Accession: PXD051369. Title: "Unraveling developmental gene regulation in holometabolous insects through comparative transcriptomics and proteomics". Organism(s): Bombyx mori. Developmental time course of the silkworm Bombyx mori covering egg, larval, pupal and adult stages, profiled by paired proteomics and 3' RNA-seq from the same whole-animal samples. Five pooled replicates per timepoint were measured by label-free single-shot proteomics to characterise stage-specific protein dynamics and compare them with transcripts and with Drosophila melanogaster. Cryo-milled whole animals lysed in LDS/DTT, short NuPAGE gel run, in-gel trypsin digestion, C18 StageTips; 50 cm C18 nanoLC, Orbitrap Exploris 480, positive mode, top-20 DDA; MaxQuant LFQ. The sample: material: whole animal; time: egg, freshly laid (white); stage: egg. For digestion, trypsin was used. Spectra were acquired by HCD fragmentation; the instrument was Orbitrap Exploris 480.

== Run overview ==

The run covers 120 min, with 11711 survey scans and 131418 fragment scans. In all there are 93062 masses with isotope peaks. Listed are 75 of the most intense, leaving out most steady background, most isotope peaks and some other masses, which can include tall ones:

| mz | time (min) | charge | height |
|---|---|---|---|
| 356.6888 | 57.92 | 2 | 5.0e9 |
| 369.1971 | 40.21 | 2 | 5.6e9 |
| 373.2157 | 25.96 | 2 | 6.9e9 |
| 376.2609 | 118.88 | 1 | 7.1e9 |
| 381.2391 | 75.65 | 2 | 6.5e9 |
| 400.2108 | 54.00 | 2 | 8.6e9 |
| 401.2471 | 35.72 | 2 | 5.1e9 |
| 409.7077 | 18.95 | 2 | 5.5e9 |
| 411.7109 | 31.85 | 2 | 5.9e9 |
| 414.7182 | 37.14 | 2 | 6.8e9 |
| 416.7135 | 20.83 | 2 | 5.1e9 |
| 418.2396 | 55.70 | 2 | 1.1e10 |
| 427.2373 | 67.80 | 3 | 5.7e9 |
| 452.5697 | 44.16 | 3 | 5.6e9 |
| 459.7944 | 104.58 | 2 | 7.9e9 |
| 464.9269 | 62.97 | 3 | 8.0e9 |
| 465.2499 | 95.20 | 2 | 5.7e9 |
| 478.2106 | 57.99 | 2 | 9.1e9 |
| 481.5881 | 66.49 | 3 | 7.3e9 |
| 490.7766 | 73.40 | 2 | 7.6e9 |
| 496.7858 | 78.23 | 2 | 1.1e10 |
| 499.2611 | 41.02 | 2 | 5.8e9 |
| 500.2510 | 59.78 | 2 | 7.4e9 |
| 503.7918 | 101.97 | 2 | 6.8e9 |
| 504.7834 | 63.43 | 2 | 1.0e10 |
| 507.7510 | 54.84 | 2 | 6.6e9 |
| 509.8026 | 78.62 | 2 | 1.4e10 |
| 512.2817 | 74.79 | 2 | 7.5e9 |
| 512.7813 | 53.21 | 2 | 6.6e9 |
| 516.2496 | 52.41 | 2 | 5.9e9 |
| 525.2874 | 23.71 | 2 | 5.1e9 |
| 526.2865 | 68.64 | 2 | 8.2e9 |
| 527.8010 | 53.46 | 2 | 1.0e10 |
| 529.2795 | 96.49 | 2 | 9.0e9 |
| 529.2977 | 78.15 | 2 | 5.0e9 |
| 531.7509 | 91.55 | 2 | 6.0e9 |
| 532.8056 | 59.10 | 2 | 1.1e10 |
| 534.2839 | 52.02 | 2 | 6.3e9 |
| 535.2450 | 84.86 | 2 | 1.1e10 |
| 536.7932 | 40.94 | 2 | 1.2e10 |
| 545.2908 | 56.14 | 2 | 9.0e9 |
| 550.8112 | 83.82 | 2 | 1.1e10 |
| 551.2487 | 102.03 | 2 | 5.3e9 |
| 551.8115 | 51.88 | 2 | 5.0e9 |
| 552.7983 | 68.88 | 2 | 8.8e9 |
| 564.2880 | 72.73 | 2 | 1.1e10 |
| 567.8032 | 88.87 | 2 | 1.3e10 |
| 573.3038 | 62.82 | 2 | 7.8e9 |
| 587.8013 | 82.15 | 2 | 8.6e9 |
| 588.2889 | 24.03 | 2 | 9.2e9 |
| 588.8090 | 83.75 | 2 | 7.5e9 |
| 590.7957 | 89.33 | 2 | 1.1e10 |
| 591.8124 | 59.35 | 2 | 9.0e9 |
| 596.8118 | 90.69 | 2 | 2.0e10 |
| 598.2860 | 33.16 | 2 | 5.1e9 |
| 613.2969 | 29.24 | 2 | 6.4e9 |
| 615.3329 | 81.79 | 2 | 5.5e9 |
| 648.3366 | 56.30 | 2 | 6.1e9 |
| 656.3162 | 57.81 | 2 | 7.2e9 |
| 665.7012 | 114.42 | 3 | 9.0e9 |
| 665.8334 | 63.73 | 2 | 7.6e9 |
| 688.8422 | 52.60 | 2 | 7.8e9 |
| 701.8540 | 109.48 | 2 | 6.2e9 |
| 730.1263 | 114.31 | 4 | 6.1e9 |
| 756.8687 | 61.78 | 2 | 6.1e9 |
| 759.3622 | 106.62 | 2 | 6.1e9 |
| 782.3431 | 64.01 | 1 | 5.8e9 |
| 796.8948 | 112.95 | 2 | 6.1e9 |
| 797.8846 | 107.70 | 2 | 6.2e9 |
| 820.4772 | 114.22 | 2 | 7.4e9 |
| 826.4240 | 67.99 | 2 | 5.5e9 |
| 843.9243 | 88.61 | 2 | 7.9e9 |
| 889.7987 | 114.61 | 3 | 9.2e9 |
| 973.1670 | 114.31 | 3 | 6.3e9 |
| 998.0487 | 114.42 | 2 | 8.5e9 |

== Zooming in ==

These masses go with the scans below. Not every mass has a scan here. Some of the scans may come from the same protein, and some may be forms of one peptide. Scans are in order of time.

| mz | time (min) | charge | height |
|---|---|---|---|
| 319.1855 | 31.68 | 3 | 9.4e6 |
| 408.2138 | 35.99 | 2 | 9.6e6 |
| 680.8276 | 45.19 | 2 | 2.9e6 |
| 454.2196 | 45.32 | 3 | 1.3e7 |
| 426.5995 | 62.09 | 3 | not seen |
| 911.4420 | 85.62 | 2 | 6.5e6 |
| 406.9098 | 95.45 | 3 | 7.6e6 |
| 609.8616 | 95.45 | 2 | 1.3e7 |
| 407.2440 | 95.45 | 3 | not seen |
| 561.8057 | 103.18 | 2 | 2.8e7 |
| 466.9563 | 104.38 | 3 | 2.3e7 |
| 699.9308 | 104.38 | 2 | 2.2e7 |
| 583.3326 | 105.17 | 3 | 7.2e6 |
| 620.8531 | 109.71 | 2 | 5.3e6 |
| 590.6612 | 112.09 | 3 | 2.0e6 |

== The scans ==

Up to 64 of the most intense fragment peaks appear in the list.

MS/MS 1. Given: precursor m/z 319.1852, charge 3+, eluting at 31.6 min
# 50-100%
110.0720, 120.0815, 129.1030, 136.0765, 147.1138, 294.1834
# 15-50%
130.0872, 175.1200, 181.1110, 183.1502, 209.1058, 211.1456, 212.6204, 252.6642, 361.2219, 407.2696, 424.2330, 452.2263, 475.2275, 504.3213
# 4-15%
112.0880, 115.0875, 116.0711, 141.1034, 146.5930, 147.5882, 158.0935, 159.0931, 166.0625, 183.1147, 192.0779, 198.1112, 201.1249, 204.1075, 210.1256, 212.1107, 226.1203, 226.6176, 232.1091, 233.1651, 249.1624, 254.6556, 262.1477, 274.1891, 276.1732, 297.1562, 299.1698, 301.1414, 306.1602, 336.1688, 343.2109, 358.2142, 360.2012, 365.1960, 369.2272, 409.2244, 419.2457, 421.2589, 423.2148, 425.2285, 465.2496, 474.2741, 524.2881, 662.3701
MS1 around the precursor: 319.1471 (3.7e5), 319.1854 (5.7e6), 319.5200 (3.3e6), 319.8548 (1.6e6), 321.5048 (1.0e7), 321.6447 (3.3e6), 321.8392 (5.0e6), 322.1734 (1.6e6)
Peak labels:
147.1138	y1 +K
294.1834	y2 +F
407.2696	y3 +L
504.3213	y4 +P
252.6642	y4²⁺
452.2263	b4
226.6176	b4²⁺
662.3701	b6 +PL
129.1030	y1-H2O
130.0872	y1-NH3
276.1732	y2-H2O
226.1203	b2-H2O
297.1562	b3-H2O
424.2330	a4
306.1602	int AHP
358.2142	int PLF
419.2457	int AHPL
110.0720	Imm-H
120.0815	Imm-F
Proposed peptide: DKAHPLFK, very strong
Protein: J domain-containing protein (692539, A0A8R2G836)

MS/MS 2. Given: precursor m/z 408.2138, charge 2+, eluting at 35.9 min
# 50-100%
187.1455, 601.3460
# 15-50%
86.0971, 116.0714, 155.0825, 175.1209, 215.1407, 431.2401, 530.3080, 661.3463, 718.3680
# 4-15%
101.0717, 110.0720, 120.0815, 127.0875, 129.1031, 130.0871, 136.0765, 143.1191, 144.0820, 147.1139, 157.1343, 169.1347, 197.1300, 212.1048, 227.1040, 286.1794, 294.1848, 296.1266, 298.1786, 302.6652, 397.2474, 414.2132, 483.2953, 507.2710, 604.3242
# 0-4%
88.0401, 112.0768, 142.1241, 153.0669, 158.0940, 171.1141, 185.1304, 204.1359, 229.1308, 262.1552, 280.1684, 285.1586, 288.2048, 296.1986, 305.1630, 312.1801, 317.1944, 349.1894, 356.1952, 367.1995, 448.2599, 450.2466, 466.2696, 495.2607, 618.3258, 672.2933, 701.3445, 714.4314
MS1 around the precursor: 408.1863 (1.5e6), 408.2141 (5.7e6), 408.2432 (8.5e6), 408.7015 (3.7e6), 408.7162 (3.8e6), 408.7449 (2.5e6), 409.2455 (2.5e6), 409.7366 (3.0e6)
Peak labels:
175.1209	y1 +R
450.2466	y4 +GAF
507.2710	y5 +G
604.3242	y6 +P
302.6652	y6²⁺
661.3463	y7 +G
718.3680	y8 +G
155.0825	b2 +PG
212.1048	b3 +G
158.0940	y1-NH3
305.1630	y2-NH3
701.3445	y8-NH3
127.0875	a2
120.0815	Imm-F
Proposed peptide: PGGPGGAFR, very strong
Protein: J domain-containing protein (692539, A0A8R2G836)

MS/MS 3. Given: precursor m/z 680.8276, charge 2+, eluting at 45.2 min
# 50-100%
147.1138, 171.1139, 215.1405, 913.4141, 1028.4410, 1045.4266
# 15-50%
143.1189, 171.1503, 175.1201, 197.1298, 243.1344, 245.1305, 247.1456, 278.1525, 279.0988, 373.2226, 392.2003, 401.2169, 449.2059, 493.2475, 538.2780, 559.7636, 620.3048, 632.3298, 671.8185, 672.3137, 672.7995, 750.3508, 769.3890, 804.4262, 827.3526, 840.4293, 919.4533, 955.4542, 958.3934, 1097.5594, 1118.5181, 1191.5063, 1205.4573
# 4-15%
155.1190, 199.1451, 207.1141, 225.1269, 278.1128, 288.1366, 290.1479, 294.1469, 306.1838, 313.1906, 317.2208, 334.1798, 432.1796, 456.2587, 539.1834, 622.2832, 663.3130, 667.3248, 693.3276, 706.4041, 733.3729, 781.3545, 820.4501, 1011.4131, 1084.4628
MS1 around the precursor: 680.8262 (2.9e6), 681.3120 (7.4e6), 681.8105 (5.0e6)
Peak labels:
147.1138	y1 +K
317.2208	y3 +GL
632.3298	y6 +GEE
769.3890	y7 +H
840.4293	y8 +A
955.4542	y9 +D
1118.5181	y10 +Y
559.7636	y10²⁺
243.1344	b2 +EI
225.1269	b2-H2O
215.1405	a2
671.8185	prec-H2O²⁺
672.3137	prec-NH3²⁺
Proposed peptide: EIYDAHGEEGLK, very strong
Protein: J domain-containing protein (692539, A0A8R2G836)

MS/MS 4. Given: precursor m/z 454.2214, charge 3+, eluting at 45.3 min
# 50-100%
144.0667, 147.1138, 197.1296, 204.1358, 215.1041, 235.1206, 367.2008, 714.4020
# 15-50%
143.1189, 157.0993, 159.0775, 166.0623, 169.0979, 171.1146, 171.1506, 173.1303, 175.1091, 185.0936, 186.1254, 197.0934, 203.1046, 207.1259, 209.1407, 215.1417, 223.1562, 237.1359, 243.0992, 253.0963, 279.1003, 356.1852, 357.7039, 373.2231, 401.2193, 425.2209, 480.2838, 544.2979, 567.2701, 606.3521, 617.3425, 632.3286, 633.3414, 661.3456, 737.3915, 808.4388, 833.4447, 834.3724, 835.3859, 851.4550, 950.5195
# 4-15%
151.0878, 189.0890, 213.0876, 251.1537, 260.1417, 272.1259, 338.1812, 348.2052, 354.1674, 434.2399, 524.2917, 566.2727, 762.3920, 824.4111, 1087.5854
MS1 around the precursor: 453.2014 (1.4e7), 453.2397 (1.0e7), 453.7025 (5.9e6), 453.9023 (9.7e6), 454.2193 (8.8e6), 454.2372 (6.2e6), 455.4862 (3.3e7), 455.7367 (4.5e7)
Peak labels:
147.1138	y1 +K
632.3286	y6
215.1417	a2
Proposed peptide: EIYDAHGEEGLK, weak
Protein: J domain-containing protein (692539, A0A8R2G836), if the peptide is right

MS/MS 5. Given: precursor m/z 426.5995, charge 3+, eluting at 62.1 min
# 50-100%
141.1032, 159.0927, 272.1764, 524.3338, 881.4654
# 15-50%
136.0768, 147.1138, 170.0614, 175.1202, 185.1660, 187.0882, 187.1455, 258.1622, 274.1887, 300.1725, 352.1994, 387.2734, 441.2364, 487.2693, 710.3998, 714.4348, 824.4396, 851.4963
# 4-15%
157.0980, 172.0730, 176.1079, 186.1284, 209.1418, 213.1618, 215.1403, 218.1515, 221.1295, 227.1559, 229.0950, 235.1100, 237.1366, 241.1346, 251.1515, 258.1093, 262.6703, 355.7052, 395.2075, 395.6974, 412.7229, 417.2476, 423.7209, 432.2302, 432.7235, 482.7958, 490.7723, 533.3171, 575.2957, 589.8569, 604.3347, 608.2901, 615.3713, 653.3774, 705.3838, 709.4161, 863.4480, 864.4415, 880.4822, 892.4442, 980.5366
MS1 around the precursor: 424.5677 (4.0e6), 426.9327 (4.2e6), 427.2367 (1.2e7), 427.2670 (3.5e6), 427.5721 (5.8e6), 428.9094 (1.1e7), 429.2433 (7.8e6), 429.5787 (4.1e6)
Peak labels:
147.1138	y1 +K
487.2693	y4 +PGW
615.3713	y5 +K
714.4348	y6 +V
851.4963	y7 +H
482.7958	y8²⁺ +I
533.3171	y9²⁺ +T
589.8569	y10²⁺ +L
213.1618	b2 +VL
185.1660	a2
352.1994	int TIH
159.0927	Imm-W
Proposed peptide: VLTIHVKPGWK, very strong
Protein: J domain-containing protein (692539, A0A8R2G836)
Probable co-eluting peptide: LWVGNGEHIVR, 3+, precursor 427.24. Ions: y1 175.1202, y2 274.1887, b2 300.1725, y3 387.2734, y4 524.3338, y5 653.3774, y6 710.3998, y7 824.4396, y8 881.4654, y9 980.5366

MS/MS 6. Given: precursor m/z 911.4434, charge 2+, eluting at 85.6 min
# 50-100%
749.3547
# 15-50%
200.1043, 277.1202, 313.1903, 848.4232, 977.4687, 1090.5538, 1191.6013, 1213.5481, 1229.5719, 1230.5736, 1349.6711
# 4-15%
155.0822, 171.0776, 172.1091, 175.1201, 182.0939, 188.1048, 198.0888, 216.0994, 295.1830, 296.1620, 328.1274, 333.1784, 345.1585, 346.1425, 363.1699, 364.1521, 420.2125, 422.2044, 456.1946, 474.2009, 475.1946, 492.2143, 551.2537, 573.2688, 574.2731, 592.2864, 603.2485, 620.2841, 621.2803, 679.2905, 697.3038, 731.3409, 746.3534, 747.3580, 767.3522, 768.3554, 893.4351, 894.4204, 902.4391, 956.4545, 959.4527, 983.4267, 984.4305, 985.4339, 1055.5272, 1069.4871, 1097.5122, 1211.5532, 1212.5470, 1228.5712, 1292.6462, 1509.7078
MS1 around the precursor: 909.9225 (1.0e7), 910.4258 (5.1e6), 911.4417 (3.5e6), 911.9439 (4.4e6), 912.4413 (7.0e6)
Peak labels:
333.1784	y3 +GEK
420.2125	y4 +S
551.2537	y5 +M
749.3547	y7 +PT
848.4232	y8 +V
977.4687	y9 +E
1090.5538	y10 +I
1191.6013	y11 +T
1292.6462	y12 +T
1349.6711	y13 +G
1509.7078	y14 +C(+57.02)
200.1043	b2 +QA
313.1903	b3 +L
731.3409	y7-H2O
959.4527	y9-H2O
746.3534	y14-H2O²⁺
182.0939	b2-H2O
296.1620	b3-NH3
456.1946	b4-NH3
956.4545	b9-H2O
1055.5272	b10-H2O
172.1091	a2
902.4391	prec-H2O²⁺
603.2485	int PTMSGE
Proposed peptide: QALC(+57.02)GTTIEVPTMSGEK, very strong
Protein: J domain-containing protein (692539, A0A8R2G836)

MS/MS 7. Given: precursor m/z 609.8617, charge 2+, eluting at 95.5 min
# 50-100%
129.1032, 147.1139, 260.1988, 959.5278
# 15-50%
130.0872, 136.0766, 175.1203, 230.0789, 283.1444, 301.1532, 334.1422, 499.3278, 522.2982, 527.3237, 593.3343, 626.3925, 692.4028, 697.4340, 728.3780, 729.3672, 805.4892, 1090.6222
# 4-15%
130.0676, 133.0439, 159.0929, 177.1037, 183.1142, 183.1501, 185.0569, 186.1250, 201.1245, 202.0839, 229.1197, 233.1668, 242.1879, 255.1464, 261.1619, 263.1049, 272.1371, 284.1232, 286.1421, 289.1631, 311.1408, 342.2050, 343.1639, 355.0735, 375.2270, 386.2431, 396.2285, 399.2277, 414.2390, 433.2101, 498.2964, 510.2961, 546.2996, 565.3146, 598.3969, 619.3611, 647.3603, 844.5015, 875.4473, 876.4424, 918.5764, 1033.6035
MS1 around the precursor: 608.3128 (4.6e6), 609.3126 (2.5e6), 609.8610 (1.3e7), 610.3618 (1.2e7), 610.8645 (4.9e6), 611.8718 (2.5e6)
Peak labels:
147.1139	y1 +K
260.1988	y2 +I
375.2270	y3 +D
522.2982	y4 +F
593.3343	y5 +A
692.4028	y6 +V
805.4892	y7 +L
918.5764	y8 +L
1033.6035	y9 +D
1090.6222	y10 +G
186.1250	b2 +KG
301.1532	b3 +D
414.2390	b4 +L
527.3237	b5 +L
626.3925	b6 +V
697.4340	b7 +A
844.5015	b8 +F
959.5278	b9 +D
129.1032	y1-H2O
130.0872	y1-NH3
242.1879	y2-H2O
283.1444	b3-H2O
284.1232	b3-NH3
396.2285	b4-H2O
510.2961	b5-NH3
386.2431	a4
499.3278	a5
598.3969	a6
201.1245	int DL-CO
229.1197	int DL
263.1049	int FD
286.1421	int GDL
334.1422	int AFD
342.2050	int DLL
399.2277	int GDLL
433.2101	int VAFD
Proposed peptide: KGDLLVAFDIK, very strong
Protein: J domain-containing protein (692539, A0A8R2G836)

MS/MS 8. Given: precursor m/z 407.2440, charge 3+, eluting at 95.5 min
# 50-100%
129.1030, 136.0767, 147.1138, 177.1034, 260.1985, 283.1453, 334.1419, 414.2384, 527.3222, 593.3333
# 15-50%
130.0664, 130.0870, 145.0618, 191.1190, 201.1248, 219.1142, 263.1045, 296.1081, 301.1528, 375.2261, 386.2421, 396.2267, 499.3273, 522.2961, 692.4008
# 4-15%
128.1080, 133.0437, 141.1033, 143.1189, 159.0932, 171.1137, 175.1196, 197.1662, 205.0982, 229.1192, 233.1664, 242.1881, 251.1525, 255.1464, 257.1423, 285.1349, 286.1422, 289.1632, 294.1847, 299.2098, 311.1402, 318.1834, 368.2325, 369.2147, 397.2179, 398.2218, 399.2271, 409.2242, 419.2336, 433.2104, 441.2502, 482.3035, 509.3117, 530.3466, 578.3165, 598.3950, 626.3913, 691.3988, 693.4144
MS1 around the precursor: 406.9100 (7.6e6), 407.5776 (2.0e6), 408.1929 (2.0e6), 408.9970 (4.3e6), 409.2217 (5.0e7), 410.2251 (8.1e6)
Peak labels:
147.1138	y1 +K
260.1985	y2 +I
375.2261	y3 +D
522.2961	y4 +F
593.3333	y5 +A
692.4008	y6 +V
301.1528	b3 +KGD
414.2384	b4 +L
527.3222	b5 +L
626.3913	b6 +V
129.1030	y1-H2O
130.0870	y1-NH3
242.1881	y2-H2O
283.1453	b3-H2O
396.2267	b4-H2O
509.3117	b5-H2O
386.2421	a4
499.3273	a5
598.3950	a6
143.1189	int VA-CO
171.1137	int VA
191.1190	int AF-CO
201.1248	int DL-CO
219.1142	int AF
229.1192	int DL
263.1045	int FD
286.1422	int GDL
318.1834	int VAF
334.1419	int AFD
399.2271	int GDLL
433.2104	int VAFD
Proposed peptide: KGDLLVAFDIK at M+1, very strong
Protein: J domain-containing protein (692539, A0A8R2G836)

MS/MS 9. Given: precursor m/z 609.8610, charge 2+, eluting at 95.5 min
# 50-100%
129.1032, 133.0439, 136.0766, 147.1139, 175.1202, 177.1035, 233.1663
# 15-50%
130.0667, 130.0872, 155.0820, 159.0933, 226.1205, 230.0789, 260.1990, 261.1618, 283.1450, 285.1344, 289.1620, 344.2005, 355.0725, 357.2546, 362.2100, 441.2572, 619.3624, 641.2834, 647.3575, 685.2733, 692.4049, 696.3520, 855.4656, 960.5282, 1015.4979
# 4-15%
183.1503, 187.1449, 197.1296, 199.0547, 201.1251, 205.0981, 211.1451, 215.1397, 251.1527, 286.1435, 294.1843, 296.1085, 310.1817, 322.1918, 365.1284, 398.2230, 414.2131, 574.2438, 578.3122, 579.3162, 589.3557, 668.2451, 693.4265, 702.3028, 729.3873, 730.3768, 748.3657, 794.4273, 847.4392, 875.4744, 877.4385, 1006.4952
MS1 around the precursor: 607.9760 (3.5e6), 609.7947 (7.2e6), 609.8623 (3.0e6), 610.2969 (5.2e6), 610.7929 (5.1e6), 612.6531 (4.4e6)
The same precursor as scan 7 and at about the same time. Recurring here: that scan's y1, y2 and y6.
Peak labels:
147.1139	y1 +K
260.1990	y2 +I
692.4049	y6
129.1032	y1-H2O
130.0872	y1-NH3
283.1450	b3-H2O
Proposed peptide: KGDLLVAFDIK, strong
Protein: J domain-containing protein (692539, A0A8R2G836)

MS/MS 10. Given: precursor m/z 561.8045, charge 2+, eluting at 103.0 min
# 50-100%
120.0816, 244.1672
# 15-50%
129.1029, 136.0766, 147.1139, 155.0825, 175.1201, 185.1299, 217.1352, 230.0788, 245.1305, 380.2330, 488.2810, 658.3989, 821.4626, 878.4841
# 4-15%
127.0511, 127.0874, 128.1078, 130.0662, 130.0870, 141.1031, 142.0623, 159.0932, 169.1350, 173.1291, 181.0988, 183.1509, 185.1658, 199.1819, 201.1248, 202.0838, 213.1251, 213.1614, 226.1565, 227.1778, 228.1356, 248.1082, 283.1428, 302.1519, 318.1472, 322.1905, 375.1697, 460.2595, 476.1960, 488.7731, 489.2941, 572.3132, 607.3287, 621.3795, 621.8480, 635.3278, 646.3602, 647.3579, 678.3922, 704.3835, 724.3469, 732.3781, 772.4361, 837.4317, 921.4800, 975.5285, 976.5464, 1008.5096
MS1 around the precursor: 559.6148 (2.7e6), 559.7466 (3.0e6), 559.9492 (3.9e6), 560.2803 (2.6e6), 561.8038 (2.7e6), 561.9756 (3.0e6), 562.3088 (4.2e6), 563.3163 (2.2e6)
Peak labels:
147.1139	y1 +K
244.1672	y2 +P
658.3989	y6
821.4626	y7 +Y
878.4841	y8 +G
975.5285	y9 +P
245.1305	b2 +FP
302.1519	b3 +G
635.3278	b6 +YGL
732.3781	b7 +P
129.1029	y1-H2O
130.0870	y1-NH3
226.1565	y2-H2O
217.1352	a2
607.3287	a6
704.3835	a7
127.0874	int PG-CO
155.0825	int PG
318.1472	int PGY
375.1697	int PGYG
120.0816	Imm-F
136.0766	Imm-Y
Proposed peptide: FPGYGLPFPK, very strong
Protein: J domain-containing protein (692539, A0A8R2G836)

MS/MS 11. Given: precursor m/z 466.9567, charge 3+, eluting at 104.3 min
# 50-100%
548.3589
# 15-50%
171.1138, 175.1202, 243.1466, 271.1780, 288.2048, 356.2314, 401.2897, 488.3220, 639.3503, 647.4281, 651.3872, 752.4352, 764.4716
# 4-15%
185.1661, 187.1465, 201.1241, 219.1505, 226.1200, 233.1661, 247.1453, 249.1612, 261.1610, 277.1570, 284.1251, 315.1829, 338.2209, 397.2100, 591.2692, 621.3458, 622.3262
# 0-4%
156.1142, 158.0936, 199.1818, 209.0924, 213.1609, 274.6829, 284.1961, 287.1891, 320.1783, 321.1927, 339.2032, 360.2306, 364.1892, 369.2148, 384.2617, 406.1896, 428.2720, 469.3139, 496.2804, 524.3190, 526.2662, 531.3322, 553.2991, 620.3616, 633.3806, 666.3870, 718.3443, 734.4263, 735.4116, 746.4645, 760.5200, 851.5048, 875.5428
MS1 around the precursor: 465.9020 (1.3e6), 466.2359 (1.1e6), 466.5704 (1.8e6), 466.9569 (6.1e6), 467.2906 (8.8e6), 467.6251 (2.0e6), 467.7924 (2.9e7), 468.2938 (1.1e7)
Peak labels:
175.1202	y1 +R
288.2048	y2 +I
401.2897	y3 +I
548.3589	y4 +F
274.6829	y4²⁺
647.4281	y5 +V
760.5200	y6 +I
875.5428	y7 +D
243.1466	b2 +NK
356.2314	b3 +I
524.3190	b5 +PA
639.3503	b6 +D
320.1783	b6²⁺
752.4352	b7 +I
851.5048	b8 +V
158.0936	y1-NH3
271.1780	y2-NH3
384.2617	y3-NH3
531.3322	y4-NH3
226.1200	b2-NH3
338.2209	b3-H2O
339.2032	b3-NH3
621.3458	b6-H2O
622.3262	b6-NH3
734.4263	b7-H2O
735.4116	b7-NH3
185.1661	int IV-CO
213.1609	int IV
219.1505	int VF-CO
233.1661	int FI-CO
247.1453	int VF
261.1610	int FI
284.1251	int PAD
360.2306	int IVF
397.2100	int IPAD
496.2804	int PADIV
Proposed peptide: NKIPADIVFIIR, very strong
Protein: J domain-containing protein (692539, A0A8R2G836)

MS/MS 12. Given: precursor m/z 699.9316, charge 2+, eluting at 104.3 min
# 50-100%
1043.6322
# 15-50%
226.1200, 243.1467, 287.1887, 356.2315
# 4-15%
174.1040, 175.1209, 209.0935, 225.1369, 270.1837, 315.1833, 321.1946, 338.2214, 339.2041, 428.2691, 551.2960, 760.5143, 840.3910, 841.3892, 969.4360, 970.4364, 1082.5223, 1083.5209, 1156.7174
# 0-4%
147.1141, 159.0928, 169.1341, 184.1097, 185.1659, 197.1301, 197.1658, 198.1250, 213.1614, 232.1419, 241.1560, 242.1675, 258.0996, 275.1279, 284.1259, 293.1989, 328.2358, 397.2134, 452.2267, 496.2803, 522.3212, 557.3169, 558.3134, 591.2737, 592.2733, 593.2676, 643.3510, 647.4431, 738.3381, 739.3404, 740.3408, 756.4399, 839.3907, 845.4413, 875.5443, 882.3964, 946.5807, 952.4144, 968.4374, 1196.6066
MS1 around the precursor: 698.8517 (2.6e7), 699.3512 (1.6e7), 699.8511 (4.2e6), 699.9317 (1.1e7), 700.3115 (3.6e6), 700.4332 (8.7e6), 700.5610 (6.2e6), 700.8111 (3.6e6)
The same neutral mass as scan 11, at another charge and at about the same time. Recurring here: scan 11's b2, b3, y1, y6 and y7.
Peak labels:
175.1209	y1 +R
760.5143	y6
875.5443	y7 +D
946.5807	y8 +A
1043.6322	y9 +P
522.3212	y9²⁺
1156.7174	y10 +I
243.1467	b2 +NK
356.2315	b3 +I
225.1369	b2-H2O
226.1200	b2-NH3
338.2214	b3-H2O
339.2041	b3-NH3
328.2358	a3
185.1659	int IV-CO
213.1614	int IV
284.1259	int PAD
397.2134	int IPAD
496.2803	int PADIV
643.3510	int PADIVF
Proposed peptide: NKIPADIVFIIR, very strong
Protein: J domain-containing protein (692539, A0A8R2G836)

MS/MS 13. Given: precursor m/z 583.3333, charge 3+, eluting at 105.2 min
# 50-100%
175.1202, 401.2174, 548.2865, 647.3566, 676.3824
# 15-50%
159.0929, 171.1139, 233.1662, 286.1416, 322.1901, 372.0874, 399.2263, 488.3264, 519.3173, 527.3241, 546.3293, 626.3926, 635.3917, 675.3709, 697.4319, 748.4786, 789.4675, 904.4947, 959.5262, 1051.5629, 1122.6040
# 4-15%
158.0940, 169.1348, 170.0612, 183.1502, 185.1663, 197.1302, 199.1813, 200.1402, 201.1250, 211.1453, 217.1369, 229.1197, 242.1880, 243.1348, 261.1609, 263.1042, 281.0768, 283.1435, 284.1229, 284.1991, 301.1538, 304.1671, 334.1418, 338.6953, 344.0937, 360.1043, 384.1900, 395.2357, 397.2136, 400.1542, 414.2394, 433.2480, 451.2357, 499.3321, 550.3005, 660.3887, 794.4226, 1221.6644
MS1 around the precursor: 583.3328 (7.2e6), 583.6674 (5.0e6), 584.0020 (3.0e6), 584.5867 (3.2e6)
Relative to scan 7, the neutral mass is about 529.27 Da heavier. The peaks in common include scan 7's b3, b4, b5, b6, b7 and b9. Shifted by that mass: scan 7's y1 to 676.3824 (y5 here), y2 to 789.4675 (y6 here), y3 to 904.4947 (y7 here), y4 to 1051.5629 (y8 here), y5 to 1122.6040 (y9 here).
Peak labels:
175.1202	y1 +R
304.1671	y2 +E
401.2174	y3 +P
548.2865	y4 +F
676.3824	y5 +K
338.6953	y5²⁺
789.4675	y6 +I
395.2357	y6²⁺
904.4947	y7 +D
1051.5629	y8 +F
1122.6040	y9 +A
1221.6644	y10 +V
301.1538	b3 +KGD
414.2394	b4 +L
527.3241	b5 +L
626.3926	b6 +V
697.4319	b7 +A
959.5262	b9 +FD
158.0940	y1-NH3
384.1900	y3-NH3
283.1435	b3-H2O
284.1229	b3-NH3
397.2136	b4-NH3
171.1139	int VA
201.1250	int DL-CO
229.1197	int DL
242.1880	int IK
263.1042	int FD
284.1991	int LVA
286.1416	int GDL
334.1418	int AFD
399.2263	int GDLL
Proposed peptide: KGDLLVAFDIKFPER, very strong
Protein: J domain-containing protein (692539, A0A8R2G836)

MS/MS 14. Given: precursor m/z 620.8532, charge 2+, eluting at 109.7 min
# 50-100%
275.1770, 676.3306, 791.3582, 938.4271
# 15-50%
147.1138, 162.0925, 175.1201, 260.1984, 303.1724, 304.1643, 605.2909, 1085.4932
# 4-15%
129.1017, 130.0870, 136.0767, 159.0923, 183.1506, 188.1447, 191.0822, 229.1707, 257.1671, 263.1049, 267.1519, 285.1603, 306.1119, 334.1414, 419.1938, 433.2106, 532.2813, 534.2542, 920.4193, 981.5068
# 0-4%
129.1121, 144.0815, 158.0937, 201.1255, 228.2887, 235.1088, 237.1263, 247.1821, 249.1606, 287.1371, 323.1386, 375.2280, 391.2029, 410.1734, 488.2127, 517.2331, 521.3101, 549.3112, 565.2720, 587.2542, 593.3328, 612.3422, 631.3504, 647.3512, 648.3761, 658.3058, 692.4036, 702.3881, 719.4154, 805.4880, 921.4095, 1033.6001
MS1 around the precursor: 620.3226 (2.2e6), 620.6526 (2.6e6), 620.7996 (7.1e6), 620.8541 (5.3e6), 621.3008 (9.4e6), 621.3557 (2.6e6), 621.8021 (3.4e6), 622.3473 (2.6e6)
Against scan 7, the neutral mass is about 21.98 Da heavier. Recurring here: that scan's y1, y2, y3, y5, y6 and y7. Shifted by that mass: that scan's b3 to 323.1386, b5 to 549.3112, b6 to 648.3761, b7 to 719.4154, b9 to 981.5068.
Peak labels:
147.1138	y1 +K
260.1984	y2 +I
375.2280	y3 +D
593.3328	y5 +AF
692.4036	y6 +V
805.4880	y7 +L
323.1386	b3 +KGD(+21.98)
549.3112	b5 +LL
648.3761	b6 +V
719.4154	b7 +A
981.5068	b9 +FD
129.1017	y1-H2O
130.0870	y1-NH3
306.1119	b3-NH3
419.1938	b4-NH3
532.2813	b5-NH3
631.3504	b6-NH3
702.3881	b7-NH3
521.3101	a5
612.3422	prec-NH3²⁺
Proposed peptide: KGDLLVAFDIK plus a sodium ion in place of a proton (+21.982 Da), site not determined, strong
Protein: J domain-containing protein (692539, A0A8R2G836)

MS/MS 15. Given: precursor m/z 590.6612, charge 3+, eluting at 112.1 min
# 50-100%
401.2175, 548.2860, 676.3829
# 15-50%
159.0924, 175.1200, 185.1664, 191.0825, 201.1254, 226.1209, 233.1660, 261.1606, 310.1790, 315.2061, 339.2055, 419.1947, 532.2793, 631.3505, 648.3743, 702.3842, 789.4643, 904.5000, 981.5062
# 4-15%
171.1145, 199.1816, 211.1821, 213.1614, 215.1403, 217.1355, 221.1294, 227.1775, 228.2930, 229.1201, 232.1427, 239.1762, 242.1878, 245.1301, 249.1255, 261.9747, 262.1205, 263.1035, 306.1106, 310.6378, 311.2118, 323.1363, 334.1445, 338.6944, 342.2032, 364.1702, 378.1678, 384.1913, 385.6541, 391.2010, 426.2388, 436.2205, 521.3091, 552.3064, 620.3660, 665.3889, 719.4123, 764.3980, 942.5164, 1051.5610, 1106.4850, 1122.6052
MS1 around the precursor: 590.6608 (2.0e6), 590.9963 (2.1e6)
Relative to scan 13, this peptide measures about 21.98 Da heavier. Shared peaks include that scan's y3, y4, y5, y5²⁺, y6, y7, y8 and y9. Moved by the same mass: scan 13's b3 to 323.1363, b4 to 436.2205, b6 to 648.3743, b7 to 719.4123, b9 to 981.5062.
Peak labels:
175.1200	y1 +R
401.2175	y3 +PE
548.2860	y4 +F
676.3829	y5 +K
338.6944	y5²⁺
789.4643	y6 +I
904.5000	y7 +D
1051.5610	y8 +F
1122.6052	y9 +A
323.1363	b3 +KGD(+21.98)
436.2205	b4 +L
648.3743	b6 +LV
719.4123	b7 +A
981.5062	b9 +FD
384.1913	y3-NH3
306.1106	b3-NH3
419.1947	b4-NH3
532.2793	b5-NH3
631.3505	b6-NH3
702.3842	b7-NH3
171.1145	int VA
185.1664	int LV-CO
199.1816	int LL-CO
201.1254	int DI-CO
213.1614	int LV
217.1355	int FP-CO
227.1775	int LL
229.1201	int DI
242.1878	int IK
245.1301	int FP
263.1035	int FD
334.1445	int AFD
Proposed peptide: KGDLLVAFDIKFPER plus a sodium ion in place of a proton (+21.982 Da), site not determined, strong
Protein: J domain-containing protein (692539, A0A8R2G836)

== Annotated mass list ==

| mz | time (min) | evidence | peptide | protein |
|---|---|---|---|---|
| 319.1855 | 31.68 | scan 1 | DKAHPLFK | J domain-containing protein (A0A8R2G836) |
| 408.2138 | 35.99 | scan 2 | PGGPGGAFR | J domain-containing protein (A0A8R2G836) |
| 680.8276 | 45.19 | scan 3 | EIYDAHGEEGLK | J domain-containing protein (A0A8R2G836) |
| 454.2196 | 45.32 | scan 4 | EIYDAHGEEGLK (uncertain) | J domain-containing protein (A0A8R2G836), if the peptide is right |
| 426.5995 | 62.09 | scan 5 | VLTIHVKPGWK | J domain-containing protein (A0A8R2G836) |
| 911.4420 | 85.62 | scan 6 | QALC(+57.02)GTTIEVPTMSGEK | J domain-containing protein (A0A8R2G836) |
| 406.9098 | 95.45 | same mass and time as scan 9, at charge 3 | KGDLLVAFDIK | J domain-containing protein (A0A8R2G836) |
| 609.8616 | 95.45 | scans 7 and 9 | KGDLLVAFDIK | J domain-containing protein (A0A8R2G836) |
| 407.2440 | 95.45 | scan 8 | KGDLLVAFDIK at M+1 | J domain-containing protein (A0A8R2G836) |
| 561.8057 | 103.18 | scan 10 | FPGYGLPFPK | J domain-containing protein (A0A8R2G836) |
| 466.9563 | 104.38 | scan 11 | NKIPADIVFIIR | J domain-containing protein (A0A8R2G836) |
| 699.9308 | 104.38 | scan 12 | NKIPADIVFIIR | J domain-containing protein (A0A8R2G836) |
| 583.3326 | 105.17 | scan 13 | KGDLLVAFDIKFPER | J domain-containing protein (A0A8R2G836) |
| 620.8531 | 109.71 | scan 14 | KGDLLVAFDIK and a sodium ion in place of a proton (+21.982 Da), position not fixed by the fragments | J domain-containing protein (A0A8R2G836) |
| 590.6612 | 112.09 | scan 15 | KGDLLVAFDIKFPER with a sodium ion in place of a proton (+21.982 Da); the site is not settled | J domain-containing protein (A0A8R2G836) |

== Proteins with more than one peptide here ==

- Scans 1, 2, 3, 5, 6, 7, 8, 9, 10, 11, 12, 13, 14 and 15: 9 peptides of J domain-containing protein (692539, A0A8R2G836). These scans cover residues 62-73, 146-154, 213-223, 239-258, 274-290, 308-317 and 322-336 of its 351 residues. Scan 4 may belong here too.